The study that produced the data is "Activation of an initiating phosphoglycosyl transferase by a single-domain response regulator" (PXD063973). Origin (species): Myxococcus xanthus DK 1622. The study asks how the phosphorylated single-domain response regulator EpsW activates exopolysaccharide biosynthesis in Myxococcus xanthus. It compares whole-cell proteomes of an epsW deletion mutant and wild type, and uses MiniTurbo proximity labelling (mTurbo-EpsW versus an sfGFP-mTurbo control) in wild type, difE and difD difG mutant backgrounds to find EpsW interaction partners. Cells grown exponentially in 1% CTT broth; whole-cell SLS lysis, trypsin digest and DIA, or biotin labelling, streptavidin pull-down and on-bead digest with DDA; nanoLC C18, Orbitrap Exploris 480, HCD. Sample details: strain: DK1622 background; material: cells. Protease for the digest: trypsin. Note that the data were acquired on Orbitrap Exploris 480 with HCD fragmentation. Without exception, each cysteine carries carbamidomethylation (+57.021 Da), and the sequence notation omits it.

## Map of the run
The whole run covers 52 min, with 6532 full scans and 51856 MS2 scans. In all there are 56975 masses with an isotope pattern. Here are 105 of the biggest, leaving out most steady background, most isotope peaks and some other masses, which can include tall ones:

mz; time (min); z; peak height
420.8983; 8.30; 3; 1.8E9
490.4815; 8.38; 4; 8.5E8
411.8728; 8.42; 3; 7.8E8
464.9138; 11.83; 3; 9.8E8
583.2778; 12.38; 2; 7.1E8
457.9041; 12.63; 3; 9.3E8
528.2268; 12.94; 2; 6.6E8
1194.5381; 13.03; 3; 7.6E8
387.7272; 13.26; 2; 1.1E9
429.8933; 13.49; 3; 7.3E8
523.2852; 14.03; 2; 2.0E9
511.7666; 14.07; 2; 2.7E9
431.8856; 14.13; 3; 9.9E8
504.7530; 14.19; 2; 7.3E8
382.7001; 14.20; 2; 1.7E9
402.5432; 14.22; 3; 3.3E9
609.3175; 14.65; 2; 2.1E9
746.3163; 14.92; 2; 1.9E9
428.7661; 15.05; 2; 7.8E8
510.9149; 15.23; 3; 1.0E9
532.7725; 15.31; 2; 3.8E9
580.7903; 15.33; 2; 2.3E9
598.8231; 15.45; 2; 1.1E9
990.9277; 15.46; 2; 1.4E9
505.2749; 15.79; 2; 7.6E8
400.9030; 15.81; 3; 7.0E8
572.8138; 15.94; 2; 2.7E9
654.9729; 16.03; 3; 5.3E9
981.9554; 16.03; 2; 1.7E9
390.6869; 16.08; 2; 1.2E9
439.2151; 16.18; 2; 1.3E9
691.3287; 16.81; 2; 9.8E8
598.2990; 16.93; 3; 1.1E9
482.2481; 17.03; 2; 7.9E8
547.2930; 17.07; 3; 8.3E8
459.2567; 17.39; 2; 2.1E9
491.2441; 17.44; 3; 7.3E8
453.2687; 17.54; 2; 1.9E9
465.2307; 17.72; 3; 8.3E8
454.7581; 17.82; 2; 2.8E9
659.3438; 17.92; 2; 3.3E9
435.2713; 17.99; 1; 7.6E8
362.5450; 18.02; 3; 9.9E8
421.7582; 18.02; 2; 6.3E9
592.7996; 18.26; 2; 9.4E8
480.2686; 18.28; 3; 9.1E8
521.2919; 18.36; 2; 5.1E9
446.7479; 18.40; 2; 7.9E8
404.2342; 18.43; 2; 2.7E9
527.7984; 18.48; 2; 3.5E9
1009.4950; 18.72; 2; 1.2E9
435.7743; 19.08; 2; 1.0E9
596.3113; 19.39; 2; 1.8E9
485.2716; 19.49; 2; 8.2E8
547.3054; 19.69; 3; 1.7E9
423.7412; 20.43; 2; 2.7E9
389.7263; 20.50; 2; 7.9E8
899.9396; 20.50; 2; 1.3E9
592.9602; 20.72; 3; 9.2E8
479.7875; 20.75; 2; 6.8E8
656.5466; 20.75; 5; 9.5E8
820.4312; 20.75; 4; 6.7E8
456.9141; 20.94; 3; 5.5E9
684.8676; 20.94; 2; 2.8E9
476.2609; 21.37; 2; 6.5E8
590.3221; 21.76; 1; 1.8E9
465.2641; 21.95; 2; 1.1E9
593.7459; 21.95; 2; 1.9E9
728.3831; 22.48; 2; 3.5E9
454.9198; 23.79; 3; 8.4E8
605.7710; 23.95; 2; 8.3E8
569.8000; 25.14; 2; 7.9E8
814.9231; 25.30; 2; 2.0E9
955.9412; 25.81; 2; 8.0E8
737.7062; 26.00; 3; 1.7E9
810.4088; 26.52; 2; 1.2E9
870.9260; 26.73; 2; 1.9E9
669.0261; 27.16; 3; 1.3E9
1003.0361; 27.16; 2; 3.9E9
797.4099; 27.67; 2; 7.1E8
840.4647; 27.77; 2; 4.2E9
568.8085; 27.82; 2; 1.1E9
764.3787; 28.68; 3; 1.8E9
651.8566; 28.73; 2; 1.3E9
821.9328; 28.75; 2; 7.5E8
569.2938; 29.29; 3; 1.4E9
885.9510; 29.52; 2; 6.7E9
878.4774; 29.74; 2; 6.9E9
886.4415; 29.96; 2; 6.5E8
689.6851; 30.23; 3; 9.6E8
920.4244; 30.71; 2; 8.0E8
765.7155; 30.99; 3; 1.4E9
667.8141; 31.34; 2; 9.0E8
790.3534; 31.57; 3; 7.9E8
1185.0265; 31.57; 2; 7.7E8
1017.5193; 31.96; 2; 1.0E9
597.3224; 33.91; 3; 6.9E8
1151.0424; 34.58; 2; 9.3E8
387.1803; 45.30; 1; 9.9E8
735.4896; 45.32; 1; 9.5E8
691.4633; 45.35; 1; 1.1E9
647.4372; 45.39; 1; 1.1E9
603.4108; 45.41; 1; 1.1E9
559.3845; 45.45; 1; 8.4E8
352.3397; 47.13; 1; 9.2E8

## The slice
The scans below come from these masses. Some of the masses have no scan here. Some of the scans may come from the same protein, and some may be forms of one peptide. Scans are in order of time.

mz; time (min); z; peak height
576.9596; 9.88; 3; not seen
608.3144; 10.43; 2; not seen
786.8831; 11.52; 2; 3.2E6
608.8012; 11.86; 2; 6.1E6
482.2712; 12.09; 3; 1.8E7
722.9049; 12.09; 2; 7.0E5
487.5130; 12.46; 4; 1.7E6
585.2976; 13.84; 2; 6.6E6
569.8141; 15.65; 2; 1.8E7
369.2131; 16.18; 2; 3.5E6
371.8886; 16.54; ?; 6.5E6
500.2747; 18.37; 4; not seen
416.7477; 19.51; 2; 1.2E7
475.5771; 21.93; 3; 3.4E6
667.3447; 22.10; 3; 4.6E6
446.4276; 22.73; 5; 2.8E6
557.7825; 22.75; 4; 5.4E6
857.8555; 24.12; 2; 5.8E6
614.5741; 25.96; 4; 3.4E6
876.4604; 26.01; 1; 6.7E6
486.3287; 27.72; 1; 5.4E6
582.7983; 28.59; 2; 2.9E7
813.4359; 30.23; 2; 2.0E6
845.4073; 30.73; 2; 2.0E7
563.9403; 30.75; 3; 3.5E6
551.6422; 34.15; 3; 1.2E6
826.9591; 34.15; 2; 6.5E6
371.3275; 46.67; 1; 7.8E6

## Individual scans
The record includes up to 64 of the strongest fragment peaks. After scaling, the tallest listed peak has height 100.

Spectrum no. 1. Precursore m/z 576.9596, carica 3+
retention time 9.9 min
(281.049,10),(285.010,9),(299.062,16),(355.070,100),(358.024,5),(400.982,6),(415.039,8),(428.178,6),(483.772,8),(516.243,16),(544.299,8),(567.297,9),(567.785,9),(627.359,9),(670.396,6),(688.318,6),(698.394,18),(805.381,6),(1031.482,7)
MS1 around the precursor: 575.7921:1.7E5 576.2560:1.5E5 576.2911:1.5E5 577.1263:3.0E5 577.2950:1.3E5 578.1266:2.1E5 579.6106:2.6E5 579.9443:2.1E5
Peak labels: 805.381 (y_7), 1031.482 (y_9 +PE), 516.243 (y_9(2+)), 627.359 (b_7), 698.394 (b_8 +A)
Best hit: RAGATVAAPETQQDSAR
Confidence in the match: tentative

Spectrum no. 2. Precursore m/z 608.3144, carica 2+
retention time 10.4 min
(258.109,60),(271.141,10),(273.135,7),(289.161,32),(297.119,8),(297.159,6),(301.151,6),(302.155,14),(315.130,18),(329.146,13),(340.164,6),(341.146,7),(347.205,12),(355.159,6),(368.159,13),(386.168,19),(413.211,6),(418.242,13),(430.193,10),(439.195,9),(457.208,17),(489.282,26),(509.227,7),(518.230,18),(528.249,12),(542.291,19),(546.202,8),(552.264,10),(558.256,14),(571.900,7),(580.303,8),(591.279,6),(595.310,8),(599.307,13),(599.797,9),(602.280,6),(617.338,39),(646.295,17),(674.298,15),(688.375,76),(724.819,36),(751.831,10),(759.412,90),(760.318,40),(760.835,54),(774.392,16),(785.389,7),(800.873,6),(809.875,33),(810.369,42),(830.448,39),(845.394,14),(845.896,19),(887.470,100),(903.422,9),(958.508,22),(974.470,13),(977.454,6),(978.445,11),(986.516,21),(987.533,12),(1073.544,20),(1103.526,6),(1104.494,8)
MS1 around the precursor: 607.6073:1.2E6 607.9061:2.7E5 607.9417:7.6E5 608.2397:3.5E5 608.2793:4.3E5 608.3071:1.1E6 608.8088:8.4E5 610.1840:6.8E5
Peak labels: 347.205 (y_3 +TAR), 418.242 (y_4 +A), 489.282 (y_5 +A), 617.338 (y_6 +Q), 688.375 (y_7 +A), 759.412 (y_8 +A), 830.448 (y_9 +A), 887.470 (y_10 +G), 958.508 (y_11 +A), 1073.544 (y_12 +D), 258.109 (b_3 +AAD), 329.146 (b_4 +A), 386.168 (b_5 +G), 457.208 (b_6 +A), 368.159 (b_5-H2O), 439.195 (b_6-H2O), 301.151 (a_4), 599.307 (parent-H2O(2+)), 599.797 (parent-NH3(2+)), 271.141 (internal AAQ), 315.130 (internal ADAG)
Best hit: AADAGAAAQAATAR
Confidence in the match: good

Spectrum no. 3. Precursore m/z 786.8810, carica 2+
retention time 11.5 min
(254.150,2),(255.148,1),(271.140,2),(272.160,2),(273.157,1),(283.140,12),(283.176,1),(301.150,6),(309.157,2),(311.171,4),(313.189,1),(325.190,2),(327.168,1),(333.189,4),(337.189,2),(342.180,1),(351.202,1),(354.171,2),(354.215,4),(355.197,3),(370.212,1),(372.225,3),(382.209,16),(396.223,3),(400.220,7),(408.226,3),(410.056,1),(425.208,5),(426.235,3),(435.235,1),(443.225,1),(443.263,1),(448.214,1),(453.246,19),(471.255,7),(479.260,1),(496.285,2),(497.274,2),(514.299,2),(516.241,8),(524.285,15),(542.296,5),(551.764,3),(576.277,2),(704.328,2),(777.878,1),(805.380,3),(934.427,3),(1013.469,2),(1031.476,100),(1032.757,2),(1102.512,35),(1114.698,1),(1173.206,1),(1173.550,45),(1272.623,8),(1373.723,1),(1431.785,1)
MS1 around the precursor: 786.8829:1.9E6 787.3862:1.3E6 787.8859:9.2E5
Peak labels: 333.189 (y_3 +SAR), 448.214 (y_4 +D), 576.277 (y_5 +Q), 704.328 (y_6 +Q), 805.380 (y_7 +T), 934.427 (y_8 +E), 1031.476 (y_9 +P), 516.241 (y_9(2+)), 1102.512 (y_10 +A), 551.764 (y_10(2+)), 1173.550 (y_11 +A), 1272.623 (y_12 +V), 301.150 (b_4), 400.220 (b_5 +V), 471.255 (b_6 +A), 542.296 (b_7 +A), 1013.469 (y_9-H2O), 283.140 (b_4-H2O), 382.209 (b_5-H2O), 453.246 (b_6-H2O), 524.285 (b_7-H2O), 273.157 (a_4), 372.225 (a_5), 443.263 (a_6), 514.299 (a_7), 777.878 (parent-H2O(2+)), 254.150 (internal ATV-H2O), 272.160 (internal ATV)
Best hit: AGATVAAPETQQDSAR
Confidence in the match: firm

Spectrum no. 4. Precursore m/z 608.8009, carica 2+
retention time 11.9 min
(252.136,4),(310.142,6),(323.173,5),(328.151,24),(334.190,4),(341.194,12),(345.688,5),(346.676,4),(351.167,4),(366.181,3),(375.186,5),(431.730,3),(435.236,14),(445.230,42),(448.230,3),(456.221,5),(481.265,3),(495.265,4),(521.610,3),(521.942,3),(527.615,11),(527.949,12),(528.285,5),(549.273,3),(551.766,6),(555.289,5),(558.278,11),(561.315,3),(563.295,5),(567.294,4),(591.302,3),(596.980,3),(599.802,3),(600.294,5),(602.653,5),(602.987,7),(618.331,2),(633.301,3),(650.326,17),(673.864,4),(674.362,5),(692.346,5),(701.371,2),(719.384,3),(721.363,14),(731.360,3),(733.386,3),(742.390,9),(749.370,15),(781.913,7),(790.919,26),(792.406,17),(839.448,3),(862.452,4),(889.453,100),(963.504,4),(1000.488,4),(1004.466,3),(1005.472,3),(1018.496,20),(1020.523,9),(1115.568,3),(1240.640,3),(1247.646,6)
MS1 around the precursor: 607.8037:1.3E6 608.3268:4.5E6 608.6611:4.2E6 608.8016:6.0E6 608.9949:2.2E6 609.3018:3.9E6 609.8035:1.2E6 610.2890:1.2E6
Peak labels: 435.236 (y_3 +PYR), 563.295 (y_4 +Q), 650.326 (y_5 +S), 721.363 (y_6 +A), 792.406 (y_7 +A), 889.453 (y_8 +P), 445.230 (y_8(2+)), 1018.496 (y_9 +E), 558.278 (y_10(2+) +P), 328.151 (b_3 +TPE), 633.301 (y_5-NH3), 1000.488 (y_9-H2O), 310.142 (b_3-H2O), 549.273 (b_6-H2O), 599.802 (parent-H2O(2+)), 600.294 (parent-NH3(2+))
Best hit: TPEPAASQPYR
Confidence in the match: firm
Apparently also in the isolation window: NKPHVNIGTIGHVDHGK (3+), giving 341.194 (y_3), 456.221 (y_4), 555.289 (y_5), 692.346 (y_6), 749.370 (y_7), 862.452 (y_8), 963.504 (y_9), 1020.523 (y_10), 1247.646 (y_12)

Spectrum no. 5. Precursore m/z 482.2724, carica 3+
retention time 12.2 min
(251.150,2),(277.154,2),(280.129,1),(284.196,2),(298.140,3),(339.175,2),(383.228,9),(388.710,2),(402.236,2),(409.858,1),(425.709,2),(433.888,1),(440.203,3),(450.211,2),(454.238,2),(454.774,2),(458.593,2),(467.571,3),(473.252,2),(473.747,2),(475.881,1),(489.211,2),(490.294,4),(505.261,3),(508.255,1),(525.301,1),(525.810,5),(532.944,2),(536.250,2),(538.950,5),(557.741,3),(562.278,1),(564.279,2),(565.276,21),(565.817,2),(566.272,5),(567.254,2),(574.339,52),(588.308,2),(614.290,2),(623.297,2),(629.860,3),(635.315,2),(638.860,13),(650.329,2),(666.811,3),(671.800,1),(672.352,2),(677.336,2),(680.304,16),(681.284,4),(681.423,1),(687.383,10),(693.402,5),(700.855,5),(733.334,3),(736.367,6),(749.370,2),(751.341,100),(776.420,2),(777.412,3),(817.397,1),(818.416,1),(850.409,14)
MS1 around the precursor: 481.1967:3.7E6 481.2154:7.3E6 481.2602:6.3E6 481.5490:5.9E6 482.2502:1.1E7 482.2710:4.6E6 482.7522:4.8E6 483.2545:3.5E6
Peak labels: 454.774 (y_9(2+)), 490.294 (y_10(2+) +A), 525.810 (y_11(2+) +A), 574.339 (y_12(2+) +P), 383.228 (y_12(3+)), 638.860 (y_13(2+) +E), 687.383 (y_14(2+) +P), 458.593 (y_14(3+)), 298.140 (b_3 +APE), 629.860 (y_13-H2O(2+)), 280.129 (b_3-H2O)
Best hit: APEPAAARPVAAPAR
Confidence in the match: good
Apparently also in the isolation window: IVADGTTMR (2+), giving 284.196 (b_3), 508.255 (y_4), 565.276 (y_5), 680.304 (y_6), 751.341 (y_7), 850.409 (y_8)

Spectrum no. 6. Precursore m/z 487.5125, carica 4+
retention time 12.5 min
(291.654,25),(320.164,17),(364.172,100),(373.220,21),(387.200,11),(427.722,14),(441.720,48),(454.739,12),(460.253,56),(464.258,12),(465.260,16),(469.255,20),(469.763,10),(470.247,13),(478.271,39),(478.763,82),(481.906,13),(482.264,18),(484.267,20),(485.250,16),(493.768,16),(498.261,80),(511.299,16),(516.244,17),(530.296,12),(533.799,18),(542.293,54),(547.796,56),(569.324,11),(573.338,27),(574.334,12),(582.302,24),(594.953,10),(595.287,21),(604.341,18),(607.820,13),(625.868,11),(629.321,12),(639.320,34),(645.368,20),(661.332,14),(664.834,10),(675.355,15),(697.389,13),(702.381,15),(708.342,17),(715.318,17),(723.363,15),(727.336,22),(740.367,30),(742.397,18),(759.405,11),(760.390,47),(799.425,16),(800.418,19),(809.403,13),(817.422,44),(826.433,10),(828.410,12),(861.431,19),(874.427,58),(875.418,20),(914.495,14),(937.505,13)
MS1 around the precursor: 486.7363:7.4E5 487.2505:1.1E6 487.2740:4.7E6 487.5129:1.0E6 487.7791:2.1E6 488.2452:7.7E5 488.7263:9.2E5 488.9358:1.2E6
Peak labels: 485.250 (y_5), 582.302 (y_6 +P), 291.654 (y_6(2+)), 639.320 (y_7 +G), 320.164 (y_7(2+)), 740.367 (y_8 +T), 441.720 (b_8(2+)), 498.261 (b_9(2+) +I), 547.796 (b_10(2+) +V), 604.341 (b_11(2+) +I), 742.397 (y_15-NH3(2+))
Best hit: ATHHHQGLIVITGPSGHGK
Confidence in the match: good

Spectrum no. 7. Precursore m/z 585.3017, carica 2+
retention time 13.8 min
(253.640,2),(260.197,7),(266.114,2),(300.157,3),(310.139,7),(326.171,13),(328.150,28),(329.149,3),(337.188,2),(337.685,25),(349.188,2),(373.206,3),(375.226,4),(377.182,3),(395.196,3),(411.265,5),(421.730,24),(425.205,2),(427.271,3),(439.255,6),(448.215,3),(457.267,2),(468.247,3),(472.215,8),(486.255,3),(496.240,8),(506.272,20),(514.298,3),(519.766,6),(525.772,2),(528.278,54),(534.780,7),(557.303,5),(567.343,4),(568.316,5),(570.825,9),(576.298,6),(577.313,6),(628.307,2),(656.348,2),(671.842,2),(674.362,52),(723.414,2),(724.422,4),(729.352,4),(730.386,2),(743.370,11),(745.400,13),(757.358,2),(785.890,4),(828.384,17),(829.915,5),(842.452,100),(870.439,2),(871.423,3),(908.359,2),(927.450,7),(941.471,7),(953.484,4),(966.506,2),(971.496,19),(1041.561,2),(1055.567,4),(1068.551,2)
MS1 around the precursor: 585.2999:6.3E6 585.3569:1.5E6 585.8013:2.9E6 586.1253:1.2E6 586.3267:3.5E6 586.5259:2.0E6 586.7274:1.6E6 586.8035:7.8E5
Peak labels: 506.272 (y_4), 577.313 (y_5 +A), 674.362 (y_6 +P), 337.685 (y_6(2+)), 745.400 (y_7 +A), 373.206 (y_7(2+)), 842.452 (y_8 +P), 421.730 (y_8(2+)), 971.496 (y_9 +E), 486.255 (y_9(2+)), 1068.551 (y_10 +P), 534.780 (y_10(2+)), 328.150 (b_3 +TPE), 425.205 (b_4 +P), 496.240 (b_5 +A), 953.484 (y_9-H2O), 525.772 (y_10-H2O(2+)), 310.139 (b_3-H2O), 743.370 (b_8-H2O), 300.157 (a_3), 468.247 (a_5), 576.298 (parent-H2O(2+)), 337.188 (internal PAPA), 395.196 (internal PEPA)
Best hit: TPEPAPAPAYR
Confidence in the match: firm

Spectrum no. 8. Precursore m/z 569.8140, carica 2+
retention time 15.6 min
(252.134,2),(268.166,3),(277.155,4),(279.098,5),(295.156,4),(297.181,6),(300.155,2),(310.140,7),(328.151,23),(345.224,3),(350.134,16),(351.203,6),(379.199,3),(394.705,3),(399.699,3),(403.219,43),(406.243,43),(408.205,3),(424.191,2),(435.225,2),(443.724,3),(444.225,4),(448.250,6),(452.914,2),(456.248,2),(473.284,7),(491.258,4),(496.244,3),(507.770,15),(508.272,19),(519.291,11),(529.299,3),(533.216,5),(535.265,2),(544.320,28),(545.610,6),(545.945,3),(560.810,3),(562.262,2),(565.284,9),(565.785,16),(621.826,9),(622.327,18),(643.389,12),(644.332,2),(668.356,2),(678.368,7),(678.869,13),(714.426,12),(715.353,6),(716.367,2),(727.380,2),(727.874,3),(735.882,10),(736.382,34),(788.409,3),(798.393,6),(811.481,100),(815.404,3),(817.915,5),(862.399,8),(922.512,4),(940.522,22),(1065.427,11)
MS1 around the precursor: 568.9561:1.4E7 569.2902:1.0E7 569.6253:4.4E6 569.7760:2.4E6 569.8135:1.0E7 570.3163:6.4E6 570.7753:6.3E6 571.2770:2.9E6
Peak labels: 345.224 (y_3 +VAR), 473.284 (y_4 +Q), 544.320 (y_5 +A), 643.389 (y_6 +V), 714.426 (y_7 +A), 811.481 (y_8 +P), 406.243 (y_8(2+)), 940.522 (y_9 +E), 519.291 (y_10(2+) +P), 328.151 (b_3 +TPE), 496.244 (b_5 +PA), 922.512 (y_9-H2O), 310.140 (b_3-H2O), 300.155 (a_3), 560.810 (parent-H2O(2+)), 268.166 (internal PAV)
Best hit: TPEPAVAQVAR
Confidence in the match: firm

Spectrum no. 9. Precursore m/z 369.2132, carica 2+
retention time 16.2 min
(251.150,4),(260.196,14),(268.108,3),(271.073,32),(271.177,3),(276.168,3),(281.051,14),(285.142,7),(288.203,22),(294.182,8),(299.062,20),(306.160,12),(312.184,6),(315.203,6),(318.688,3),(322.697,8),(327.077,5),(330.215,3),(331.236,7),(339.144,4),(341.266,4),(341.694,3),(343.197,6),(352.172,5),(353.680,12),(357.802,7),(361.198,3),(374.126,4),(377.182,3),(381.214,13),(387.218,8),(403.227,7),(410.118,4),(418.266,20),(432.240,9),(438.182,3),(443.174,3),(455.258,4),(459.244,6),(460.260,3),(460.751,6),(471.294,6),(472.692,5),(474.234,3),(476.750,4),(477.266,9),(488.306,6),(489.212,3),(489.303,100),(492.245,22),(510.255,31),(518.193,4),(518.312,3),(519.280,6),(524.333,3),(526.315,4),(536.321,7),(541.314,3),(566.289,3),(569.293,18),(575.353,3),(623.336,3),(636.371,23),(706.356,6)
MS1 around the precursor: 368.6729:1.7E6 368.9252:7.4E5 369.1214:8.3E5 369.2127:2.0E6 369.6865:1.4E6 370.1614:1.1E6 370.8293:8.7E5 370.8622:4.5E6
Peak labels: 260.196 (y_2 +LK), 331.236 (y_3 +A), 418.266 (y_4 +S), 489.303 (y_5 +A), 636.371 (y_6 +F), 318.688 (y_6(2+)), 471.294 (y_5-H2O), 343.197 (internal ASAL), 377.182 (internal FASA)
Best hit: TFASALK
Confidence in the match: good

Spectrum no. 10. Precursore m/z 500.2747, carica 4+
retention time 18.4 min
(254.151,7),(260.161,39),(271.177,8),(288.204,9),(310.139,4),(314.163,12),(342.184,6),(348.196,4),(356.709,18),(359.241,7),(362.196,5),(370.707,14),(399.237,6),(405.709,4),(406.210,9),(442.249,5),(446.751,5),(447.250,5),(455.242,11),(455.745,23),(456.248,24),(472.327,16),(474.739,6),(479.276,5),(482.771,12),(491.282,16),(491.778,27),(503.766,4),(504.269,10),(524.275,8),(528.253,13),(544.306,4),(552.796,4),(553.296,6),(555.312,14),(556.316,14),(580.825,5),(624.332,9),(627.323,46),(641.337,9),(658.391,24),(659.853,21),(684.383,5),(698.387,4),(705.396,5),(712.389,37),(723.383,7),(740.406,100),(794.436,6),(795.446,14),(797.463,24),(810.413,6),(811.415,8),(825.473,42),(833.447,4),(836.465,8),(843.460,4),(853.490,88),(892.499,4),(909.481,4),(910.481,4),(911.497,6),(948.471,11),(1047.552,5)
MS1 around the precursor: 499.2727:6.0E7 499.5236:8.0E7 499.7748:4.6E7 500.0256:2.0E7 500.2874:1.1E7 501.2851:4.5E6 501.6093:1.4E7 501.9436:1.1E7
Peak labels: -
Best hit: unknown

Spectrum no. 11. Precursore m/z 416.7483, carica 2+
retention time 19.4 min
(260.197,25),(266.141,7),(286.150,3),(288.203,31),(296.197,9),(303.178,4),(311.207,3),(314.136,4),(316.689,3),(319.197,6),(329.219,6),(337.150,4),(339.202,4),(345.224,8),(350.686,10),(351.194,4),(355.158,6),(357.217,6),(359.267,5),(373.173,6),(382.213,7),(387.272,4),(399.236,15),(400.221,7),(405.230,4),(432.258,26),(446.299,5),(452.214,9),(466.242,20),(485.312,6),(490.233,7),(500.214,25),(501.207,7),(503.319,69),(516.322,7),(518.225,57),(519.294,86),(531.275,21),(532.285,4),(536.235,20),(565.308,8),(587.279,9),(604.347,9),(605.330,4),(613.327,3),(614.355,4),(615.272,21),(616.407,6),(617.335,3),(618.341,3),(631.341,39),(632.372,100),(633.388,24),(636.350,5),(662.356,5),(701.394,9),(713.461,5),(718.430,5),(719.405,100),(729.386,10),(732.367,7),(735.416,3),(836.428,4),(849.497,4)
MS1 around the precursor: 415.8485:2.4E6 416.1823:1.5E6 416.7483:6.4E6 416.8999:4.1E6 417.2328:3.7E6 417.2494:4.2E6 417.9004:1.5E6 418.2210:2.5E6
Peak labels: 288.203 (y_2 +LR), 345.224 (y_3 +G), 432.258 (y_4 +S), 519.294 (y_5 +S), 632.372 (y_6 +L), 316.689 (y_6(2+)), 719.405 (y_7 +S), 614.355 (y_6-H2O), 701.394 (y_7-H2O), 296.197 (b_3-H2O)
Best hit: LSLSSGLR
Confidence in the match: firm

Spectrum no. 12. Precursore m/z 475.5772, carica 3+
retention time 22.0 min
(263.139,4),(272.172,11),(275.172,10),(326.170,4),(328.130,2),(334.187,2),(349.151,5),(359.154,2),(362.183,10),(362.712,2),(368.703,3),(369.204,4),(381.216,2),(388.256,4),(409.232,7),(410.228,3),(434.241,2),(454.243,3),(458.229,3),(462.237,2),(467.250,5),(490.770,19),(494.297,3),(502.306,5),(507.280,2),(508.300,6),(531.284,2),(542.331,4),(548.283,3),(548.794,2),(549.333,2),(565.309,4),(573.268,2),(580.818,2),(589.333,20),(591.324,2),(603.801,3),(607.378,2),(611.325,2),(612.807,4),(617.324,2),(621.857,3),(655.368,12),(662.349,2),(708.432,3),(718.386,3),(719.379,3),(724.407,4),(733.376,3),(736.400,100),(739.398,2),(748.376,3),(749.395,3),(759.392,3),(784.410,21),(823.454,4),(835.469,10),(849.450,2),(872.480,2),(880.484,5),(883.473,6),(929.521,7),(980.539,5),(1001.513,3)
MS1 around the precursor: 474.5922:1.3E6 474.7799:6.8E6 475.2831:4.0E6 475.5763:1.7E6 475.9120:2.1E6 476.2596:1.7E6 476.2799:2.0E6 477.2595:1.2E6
Peak labels: 272.172 (y_2 +PR), 409.232 (y_3 +H), 508.300 (y_4 +V), 655.368 (y_5 +F), 784.410 (y_6 +E), 883.473 (y_7 +V), 980.539 (y_8 +P), 490.770 (y_8(2+)), 548.283 (y_9(2+) +D), 612.807 (y_10(2+) +E), 603.801 (y_10-H2O(2+)), 326.170 (internal PVE), 334.187 (internal VHP)
Best hit: TVEDPVEFVHPR
Confidence in the match: firm

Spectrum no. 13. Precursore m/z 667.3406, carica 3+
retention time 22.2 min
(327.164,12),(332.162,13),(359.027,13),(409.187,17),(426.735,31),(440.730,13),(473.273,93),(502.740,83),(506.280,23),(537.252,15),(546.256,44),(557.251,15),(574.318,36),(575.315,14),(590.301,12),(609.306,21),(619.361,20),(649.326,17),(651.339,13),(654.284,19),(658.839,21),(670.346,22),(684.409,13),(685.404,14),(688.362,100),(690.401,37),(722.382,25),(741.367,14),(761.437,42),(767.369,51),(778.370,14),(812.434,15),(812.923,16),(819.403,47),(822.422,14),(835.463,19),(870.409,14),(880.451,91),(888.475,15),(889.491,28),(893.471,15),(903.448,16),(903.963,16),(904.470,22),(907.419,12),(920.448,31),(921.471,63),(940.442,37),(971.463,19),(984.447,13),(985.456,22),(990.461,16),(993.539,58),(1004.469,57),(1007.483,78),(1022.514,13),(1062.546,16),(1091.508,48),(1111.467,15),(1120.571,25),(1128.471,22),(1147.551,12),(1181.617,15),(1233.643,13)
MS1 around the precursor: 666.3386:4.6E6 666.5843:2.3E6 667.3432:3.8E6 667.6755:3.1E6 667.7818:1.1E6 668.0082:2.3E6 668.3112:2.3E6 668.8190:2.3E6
Peak labels: 473.273 (y_5), 574.318 (y_6 +T), 688.362 (y_7 +N), 819.403 (y_8 +M), 920.448 (y_9 +T), 1007.483 (y_10 +S), 1120.571 (y_11 +I), 1233.643 (y_12 +L), 921.471 (y_18(2+)), 654.284 (b_7), 767.369 (b_8 +L), 880.451 (b_9 +L), 440.730 (b_9(2+)), 993.539 (b_10 +I), 1181.617 (b_12 +ST), 670.346 (y_7-H2O), 990.461 (y_10-NH3), 812.434 (y_16-H2O(2+)), 812.923 (y_16-NH3(2+)), 1062.546 (b_11-H2O), 327.164 (internal PSAA)
Best hit: SAAETGHLLISTMNTPSAAK
Confidence in the match: firm

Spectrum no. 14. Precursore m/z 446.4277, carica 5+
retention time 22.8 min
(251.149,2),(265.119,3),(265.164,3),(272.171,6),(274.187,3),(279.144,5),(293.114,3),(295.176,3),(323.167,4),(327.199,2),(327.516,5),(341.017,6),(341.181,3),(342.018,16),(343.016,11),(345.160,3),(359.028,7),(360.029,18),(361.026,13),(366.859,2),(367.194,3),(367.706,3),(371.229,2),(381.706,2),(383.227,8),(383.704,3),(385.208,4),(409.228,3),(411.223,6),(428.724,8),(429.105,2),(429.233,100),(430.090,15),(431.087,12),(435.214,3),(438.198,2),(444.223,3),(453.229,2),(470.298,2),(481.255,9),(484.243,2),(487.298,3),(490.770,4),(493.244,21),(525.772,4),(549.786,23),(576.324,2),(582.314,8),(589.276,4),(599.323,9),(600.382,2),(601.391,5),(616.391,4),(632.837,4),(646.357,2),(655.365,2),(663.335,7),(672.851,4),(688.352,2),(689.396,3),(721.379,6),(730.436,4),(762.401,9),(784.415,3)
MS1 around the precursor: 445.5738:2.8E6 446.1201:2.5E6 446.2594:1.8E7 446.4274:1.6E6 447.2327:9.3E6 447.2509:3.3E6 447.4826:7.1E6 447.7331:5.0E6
Relative to scan 12, this peptide measures about 803.39 Da heavier. The peaks in common include that scan's y_2, y_3, y_5, y_6 and y_8(2+).
Peak labels: 272.171 (y_2 +PR), 409.228 (y_3 +H), 655.365 (y_5 +FV), 784.415 (y_6 +E), 490.770 (y_8(2+) +PV), 327.516 (y_8(3+)), 453.229 (b_8(2+)), 383.704 (y_6-H2O(2+)), 444.223 (b_8-H2O(2+))
Best hit: ETSHHVLTVEDPVEFVHPR
Confidence in the match: good

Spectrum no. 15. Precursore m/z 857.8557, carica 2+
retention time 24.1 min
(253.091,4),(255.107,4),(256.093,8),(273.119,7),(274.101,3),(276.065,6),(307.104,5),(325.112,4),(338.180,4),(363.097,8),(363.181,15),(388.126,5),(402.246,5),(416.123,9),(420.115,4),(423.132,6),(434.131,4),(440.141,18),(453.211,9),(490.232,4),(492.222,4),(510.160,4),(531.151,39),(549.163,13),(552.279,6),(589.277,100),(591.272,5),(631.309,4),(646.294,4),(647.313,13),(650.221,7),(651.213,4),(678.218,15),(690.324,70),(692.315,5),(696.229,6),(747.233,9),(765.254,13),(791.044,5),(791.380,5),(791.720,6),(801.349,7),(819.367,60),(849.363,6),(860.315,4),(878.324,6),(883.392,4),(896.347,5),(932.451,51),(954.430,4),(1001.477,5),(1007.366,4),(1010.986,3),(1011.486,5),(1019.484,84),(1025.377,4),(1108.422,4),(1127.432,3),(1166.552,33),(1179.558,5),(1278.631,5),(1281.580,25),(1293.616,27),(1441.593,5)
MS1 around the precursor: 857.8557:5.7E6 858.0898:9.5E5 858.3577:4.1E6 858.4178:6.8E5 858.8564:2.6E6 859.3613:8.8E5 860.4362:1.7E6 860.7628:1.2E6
Peak labels: 363.181 (y_3 +MGR), 492.222 (y_4 +E), 589.277 (y_5 +P), 690.324 (y_6 +T), 819.367 (y_7 +E), 932.451 (y_8 +L), 1019.484 (y_9 +S), 1166.552 (y_10 +F), 1281.580 (y_11 +D), 274.101 (b_3 +EGS), 434.131 (b_4 +C), 549.163 (b_5 +D), 696.229 (b_6 +F), 896.347 (b_8 +SL), 801.349 (y_7-H2O), 1001.477 (y_9-H2O), 256.093 (b_3-H2O), 416.123 (b_4-H2O), 531.151 (b_5-H2O), 678.218 (b_6-H2O), 765.254 (b_7-H2O), 1108.422 (b_10-H2O), 276.065 (internal CD), 363.097 (internal SCD), 423.132 (internal CDF)
Best hit: EGSCDFSLETPEMGR
Confidence in the match: firm

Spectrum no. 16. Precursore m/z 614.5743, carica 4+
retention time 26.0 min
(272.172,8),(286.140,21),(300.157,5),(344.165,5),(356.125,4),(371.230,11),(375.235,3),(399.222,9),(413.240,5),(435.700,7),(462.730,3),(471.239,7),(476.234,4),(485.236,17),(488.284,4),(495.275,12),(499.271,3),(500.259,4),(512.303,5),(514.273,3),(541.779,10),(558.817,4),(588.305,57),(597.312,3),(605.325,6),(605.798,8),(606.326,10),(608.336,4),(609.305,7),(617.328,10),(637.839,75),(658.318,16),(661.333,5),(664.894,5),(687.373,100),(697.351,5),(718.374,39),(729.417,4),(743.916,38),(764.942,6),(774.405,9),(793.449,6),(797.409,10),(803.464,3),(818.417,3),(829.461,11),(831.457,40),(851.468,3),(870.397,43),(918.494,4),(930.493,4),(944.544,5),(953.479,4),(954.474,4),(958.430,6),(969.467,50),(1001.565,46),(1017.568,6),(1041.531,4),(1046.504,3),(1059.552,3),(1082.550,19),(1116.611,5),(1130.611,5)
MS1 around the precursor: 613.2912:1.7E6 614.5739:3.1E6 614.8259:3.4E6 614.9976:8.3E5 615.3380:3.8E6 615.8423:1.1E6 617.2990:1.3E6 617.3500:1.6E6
Peak labels: 375.235 (y_3 +TVR), 605.325 (y_5 +TE), 495.275 (y_8(2+) +LRD), 588.305 (y_10(2+) +GE), 637.839 (y_11(2+) +V), 687.373 (y_12(2+) +V), 743.916 (y_13(2+) +I), 793.449 (y_14(2+) +V), 658.318 (b_6), 870.397 (b_8 +PD), 435.700 (b_8(2+)), 969.467 (b_9 +V), 485.236 (b_9(2+)), 1082.550 (b_10 +I), 541.779 (b_10(2+)), 476.234 (b_9-H2O(2+)), 286.140 (internal VGE), 300.157 (internal GEL), 399.222 (internal VGEL)
Best hit: GSLREDPDVIVVGELRDTETVR
Confidence in the match: good

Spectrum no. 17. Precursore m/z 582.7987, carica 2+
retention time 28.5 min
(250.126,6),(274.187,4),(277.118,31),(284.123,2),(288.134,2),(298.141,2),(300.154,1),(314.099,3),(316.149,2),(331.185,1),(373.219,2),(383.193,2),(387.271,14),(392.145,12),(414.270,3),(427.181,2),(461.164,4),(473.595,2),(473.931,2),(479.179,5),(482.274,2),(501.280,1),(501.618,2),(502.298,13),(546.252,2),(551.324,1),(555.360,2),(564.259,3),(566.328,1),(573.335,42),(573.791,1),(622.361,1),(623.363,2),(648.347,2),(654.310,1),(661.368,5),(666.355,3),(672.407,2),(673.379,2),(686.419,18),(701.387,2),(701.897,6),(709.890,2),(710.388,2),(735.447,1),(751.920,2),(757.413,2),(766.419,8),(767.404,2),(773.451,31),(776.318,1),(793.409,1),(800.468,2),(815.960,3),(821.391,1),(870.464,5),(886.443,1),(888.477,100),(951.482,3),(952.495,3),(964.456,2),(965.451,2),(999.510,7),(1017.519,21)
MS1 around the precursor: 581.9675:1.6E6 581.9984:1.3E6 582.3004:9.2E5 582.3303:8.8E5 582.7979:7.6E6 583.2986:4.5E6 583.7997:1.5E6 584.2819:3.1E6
Peak labels: 274.187 (y_2 +VR), 387.271 (y_3 +L), 502.298 (y_4 +D), 573.335 (y_5 +A), 686.419 (y_6 +L), 773.451 (y_7 +S), 888.477 (y_8 +D), 1017.519 (y_9 +E), 277.118 (b_2 +FE), 392.145 (b_3 +D), 479.179 (b_4 +S), 870.464 (y_8-H2O), 999.510 (y_9-H2O), 461.164 (b_4-H2O), 573.791 (parent-H2O(2+)), 298.141 (internal DSL-H2O), 300.154 (internal LAD), 316.149 (internal DSL)
Best hit: FEDSLADLVR
Confidence in the match: firm
Apparently also in the isolation window: IRPDPSIGDMPLFER (3+), giving 482.274 (b_4), 661.368 (y_5), 666.355 (b_6), 964.456 (y_8)

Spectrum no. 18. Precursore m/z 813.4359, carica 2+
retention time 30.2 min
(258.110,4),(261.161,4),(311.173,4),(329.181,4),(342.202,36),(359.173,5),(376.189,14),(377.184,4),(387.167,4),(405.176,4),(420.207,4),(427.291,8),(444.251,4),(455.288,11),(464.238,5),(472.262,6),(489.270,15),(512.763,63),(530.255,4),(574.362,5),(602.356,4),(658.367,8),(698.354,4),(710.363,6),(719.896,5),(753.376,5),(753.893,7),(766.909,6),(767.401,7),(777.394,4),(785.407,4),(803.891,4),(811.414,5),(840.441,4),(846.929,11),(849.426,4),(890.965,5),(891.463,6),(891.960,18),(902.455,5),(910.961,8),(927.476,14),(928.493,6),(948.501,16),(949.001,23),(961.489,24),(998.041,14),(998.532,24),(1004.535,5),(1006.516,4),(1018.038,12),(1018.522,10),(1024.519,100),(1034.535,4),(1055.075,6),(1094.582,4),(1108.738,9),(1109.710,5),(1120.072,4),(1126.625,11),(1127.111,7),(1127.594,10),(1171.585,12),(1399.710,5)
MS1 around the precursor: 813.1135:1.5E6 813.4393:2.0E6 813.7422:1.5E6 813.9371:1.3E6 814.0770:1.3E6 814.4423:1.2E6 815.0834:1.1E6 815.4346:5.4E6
Peak labels: 658.367 (y_5), 927.476 (y_8 +PGD), 464.238 (y_8(2+)), 1024.519 (y_9 +P), 512.763 (y_9(2+)), 1171.585 (y_10 +F), 1399.710 (y_12 +DL), 342.202 (b_3 +LID), 455.288 (b_4 +L), 602.356 (b_5 +F), 1006.516 (y_9-H2O), 427.291 (a_4), 574.362 (a_5), 376.189 (internal DLF), 489.270 (internal IDLF)
Best hit: LIDLFPPGDQQQVR
Confidence in the match: good

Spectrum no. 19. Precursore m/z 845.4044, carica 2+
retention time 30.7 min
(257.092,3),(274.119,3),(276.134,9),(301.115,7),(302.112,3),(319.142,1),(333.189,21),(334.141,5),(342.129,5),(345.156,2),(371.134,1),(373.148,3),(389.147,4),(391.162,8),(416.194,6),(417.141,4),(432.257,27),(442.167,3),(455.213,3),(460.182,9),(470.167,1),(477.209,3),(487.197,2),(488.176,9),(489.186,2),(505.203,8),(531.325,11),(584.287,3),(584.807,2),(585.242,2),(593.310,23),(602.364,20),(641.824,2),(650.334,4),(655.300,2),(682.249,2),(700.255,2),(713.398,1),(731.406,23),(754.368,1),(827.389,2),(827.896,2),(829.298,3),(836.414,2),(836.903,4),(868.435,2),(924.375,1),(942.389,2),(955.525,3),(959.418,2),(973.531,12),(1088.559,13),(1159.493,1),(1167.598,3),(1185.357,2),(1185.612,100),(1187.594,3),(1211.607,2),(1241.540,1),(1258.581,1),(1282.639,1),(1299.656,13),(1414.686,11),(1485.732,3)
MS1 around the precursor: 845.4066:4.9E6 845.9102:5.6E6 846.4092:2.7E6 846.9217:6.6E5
Peak labels: 333.189 (y_3 +TGR), 432.257 (y_4 +V), 531.325 (y_5 +V), 602.364 (y_6 +A), 731.406 (y_7 +E), 973.531 (y_9 +EL), 1088.559 (y_10 +D), 1185.612 (y_11 +P), 593.310 (y_11(2+)), 1299.656 (y_12 +N), 650.334 (y_12(2+)), 1414.686 (y_13 +D), 1485.732 (y_14 +A), 276.134 (b_3 +GFA), 391.162 (b_4 +D), 505.203 (b_5 +N), 959.418 (b_9), 1159.493 (b_11 +EA), 713.398 (y_7-H2O), 955.525 (y_9-H2O), 1167.598 (y_11-H2O), 1282.639 (y_12-NH3), 641.824 (y_12-NH3(2+)), 373.148 (b_4-H2O), 487.197 (b_5-H2O), 488.176 (b_5-NH3), 700.255 (b_7-NH3), 829.298 (b_8-NH3), 942.389 (b_9-NH3), 1241.540 (b_12-NH3), 477.209 (a_5), 836.903 (parent-NH3(2+)), 301.115 (internal ADN), 334.141 (internal FAD), 342.129 (internal PDE), 455.213 (internal PDEL)
Best hit: GFADNPDELEAVVTGR
Confidence in the match: firm

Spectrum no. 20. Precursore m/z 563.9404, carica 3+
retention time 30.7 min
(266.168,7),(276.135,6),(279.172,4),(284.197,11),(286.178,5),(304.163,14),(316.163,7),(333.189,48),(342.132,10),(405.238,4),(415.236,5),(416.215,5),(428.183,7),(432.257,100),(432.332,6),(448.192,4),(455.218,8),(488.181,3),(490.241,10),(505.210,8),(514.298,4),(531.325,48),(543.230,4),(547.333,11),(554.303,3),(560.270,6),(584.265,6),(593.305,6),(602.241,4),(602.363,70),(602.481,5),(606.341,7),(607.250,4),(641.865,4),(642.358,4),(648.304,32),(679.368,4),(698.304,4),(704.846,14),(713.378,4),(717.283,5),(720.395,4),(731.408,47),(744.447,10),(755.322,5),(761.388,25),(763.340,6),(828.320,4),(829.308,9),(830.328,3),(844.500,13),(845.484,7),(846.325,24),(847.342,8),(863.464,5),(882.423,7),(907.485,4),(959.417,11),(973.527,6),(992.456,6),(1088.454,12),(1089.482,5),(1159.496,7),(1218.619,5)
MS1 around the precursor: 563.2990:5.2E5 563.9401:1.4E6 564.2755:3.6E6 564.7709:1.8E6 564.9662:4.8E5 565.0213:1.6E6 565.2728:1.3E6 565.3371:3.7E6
The same neutral mass as scan 19, at another charge and at about the same time. Recurring here: that scan's b_11, y_3, y_4, y_5, y_6, y_7, y_9 and y_11(2+).
Peak labels: 333.189 (y_3 +TGR), 432.257 (y_4 +V), 531.325 (y_5 +V), 266.168 (y_5(2+)), 602.363 (y_6 +A), 731.408 (y_7 +E), 844.500 (y_8 +L), 973.527 (y_9 +E), 593.305 (y_11(2+) +PD), 276.135 (b_3 +GFA), 505.210 (b_5 +DN), 717.283 (b_7 +PD), 846.325 (b_8 +E), 959.417 (b_9 +L), 1088.454 (b_10 +E), 1159.496 (b_11 +A), 316.163 (y_3-NH3), 415.236 (y_4-NH3), 514.298 (y_5-NH3), 488.181 (b_5-NH3), 828.320 (b_8-H2O), 829.308 (b_8-NH3), 342.132 (internal PDE), 455.218 (internal PDEL)
Best hit: GFADNPDELEAVVTGR
Confidence in the match: firm

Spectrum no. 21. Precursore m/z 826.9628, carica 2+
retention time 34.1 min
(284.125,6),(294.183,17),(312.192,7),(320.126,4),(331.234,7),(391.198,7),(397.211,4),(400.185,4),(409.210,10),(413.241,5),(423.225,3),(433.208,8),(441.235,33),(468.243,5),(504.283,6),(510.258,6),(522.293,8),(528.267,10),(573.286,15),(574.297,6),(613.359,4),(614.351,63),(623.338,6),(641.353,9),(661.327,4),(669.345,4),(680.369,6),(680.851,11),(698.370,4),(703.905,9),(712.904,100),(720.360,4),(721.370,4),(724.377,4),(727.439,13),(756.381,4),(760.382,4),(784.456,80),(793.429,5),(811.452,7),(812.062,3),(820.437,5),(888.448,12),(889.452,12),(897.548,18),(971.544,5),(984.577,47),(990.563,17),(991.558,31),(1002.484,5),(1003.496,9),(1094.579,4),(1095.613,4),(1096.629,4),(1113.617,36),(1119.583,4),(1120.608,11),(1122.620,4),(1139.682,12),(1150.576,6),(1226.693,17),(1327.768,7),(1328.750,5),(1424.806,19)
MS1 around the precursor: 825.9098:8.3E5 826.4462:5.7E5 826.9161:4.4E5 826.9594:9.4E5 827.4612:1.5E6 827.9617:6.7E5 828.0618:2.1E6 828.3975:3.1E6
Peak labels: 331.234 (y_3 +IAK), 614.351 (y_6 +PAD), 727.439 (y_7 +L), 784.456 (y_8 +G), 897.548 (y_9 +L), 984.577 (y_10 +S), 1113.617 (y_11 +E), 1226.693 (y_12 +L), 1327.768 (y_13 +T), 1424.806 (y_14 +P), 712.904 (y_14(2+)), 669.345 (b_6), 756.381 (b_7 +S), 1095.613 (y_11-H2O), 703.905 (y_14-H2O(2+)), 409.210 (b_4-H2O), 522.293 (b_5-H2O), 641.353 (a_6), 284.125 (internal PAD), 294.183 (internal PTL-H2O), 312.192 (internal PTL), 397.211 (internal LPAD), 441.235 (internal PTLE), 468.243 (internal PADIA), 528.267 (internal PTLES)
Best hit: EVPTLESLGLPADIAK
Confidence in the match: firm

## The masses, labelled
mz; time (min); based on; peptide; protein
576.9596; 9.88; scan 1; RAGATVAAPETQQDSAR (uncertain); Twitching motility protein (Q1CXQ1), if the peptide is right
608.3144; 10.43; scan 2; AADAGAAAQAATAR; Twitching motility protein (Q1CXQ1)
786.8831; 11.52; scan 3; AGATVAAPETQQDSAR; Twitching motility protein (Q1CXQ1)
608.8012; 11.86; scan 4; TPEPAASQPYR; Twitching motility protein (Q1CXQ1)
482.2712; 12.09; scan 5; APEPAAARPVAAPAR; Twitching motility protein (Q1CXQ1)
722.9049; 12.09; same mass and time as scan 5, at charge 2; APEPAAARPVAAPAR; Twitching motility protein (Q1CXQ1)
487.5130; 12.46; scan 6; ATHHHQGLIVITGPSGHGK; Twitching motility protein (Q1CXQ1)
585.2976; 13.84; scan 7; TPEPAPAPAYR; Twitching motility protein (Q1CXQ1)
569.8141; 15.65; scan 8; TPEPAVAQVAR; Twitching motility protein (Q1CXQ1)
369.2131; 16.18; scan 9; TFASALK; Twitching motility protein (Q1CXQ1)
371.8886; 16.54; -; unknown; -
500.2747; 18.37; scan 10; unknown; -
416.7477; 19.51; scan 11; LSLSSGLR; Twitching motility protein (Q1CXQ1)
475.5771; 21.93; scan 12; TVEDPVEFVHPR; Twitching motility protein (Q1CXQ1)
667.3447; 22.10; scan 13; SAAETGHLLISTMNTPSAAK; Twitching motility protein (Q1CXQ1)
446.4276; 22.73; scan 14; ETSHHVLTVEDPVEFVHPR; Twitching motility protein (Q1CXQ1)
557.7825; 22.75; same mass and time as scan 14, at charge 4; ETSHHVLTVEDPVEFVHPR; Twitching motility protein (Q1CXQ1)
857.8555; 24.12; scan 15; EGSCDFSLETPEMGR; Twitching motility protein (Q1CXQ1)
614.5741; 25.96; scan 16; GSLREDPDVIVVGELRDTETVR; Twitching motility protein (Q1CXQ1)
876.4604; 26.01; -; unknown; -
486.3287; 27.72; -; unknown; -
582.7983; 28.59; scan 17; FEDSLADLVR; Twitching motility protein (Q1CXQ1)
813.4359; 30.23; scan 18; LIDLFPPGDQQQVR; Twitching motility protein (Q1CXQ1)
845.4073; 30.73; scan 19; GFADNPDELEAVVTGR; Twitching motility protein (Q1CXQ1)
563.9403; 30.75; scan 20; GFADNPDELEAVVTGR; Twitching motility protein (Q1CXQ1)
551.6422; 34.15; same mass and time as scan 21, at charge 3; EVPTLESLGLPADIAK; Twitching motility protein (Q1CXQ1)
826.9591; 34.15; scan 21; EVPTLESLGLPADIAK; Twitching motility protein (Q1CXQ1)
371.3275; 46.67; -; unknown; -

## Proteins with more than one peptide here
- Scans 2, 3, 4, 5, 6, 7, 8, 9, 11, 12, 13, 14, 15, 16, 17, 18, 19, 20 and 21: 18 peptides of Twitching motility protein (MXAN_6705, Q1CXQ1). These scans cover residues 99-112, 139-186, 257-271, 293-327, 341-359, 375-403, 407-426, 431-452, 508-517, 528-543 and 545-560 of its 574 residues. Scan 1 may belong here too.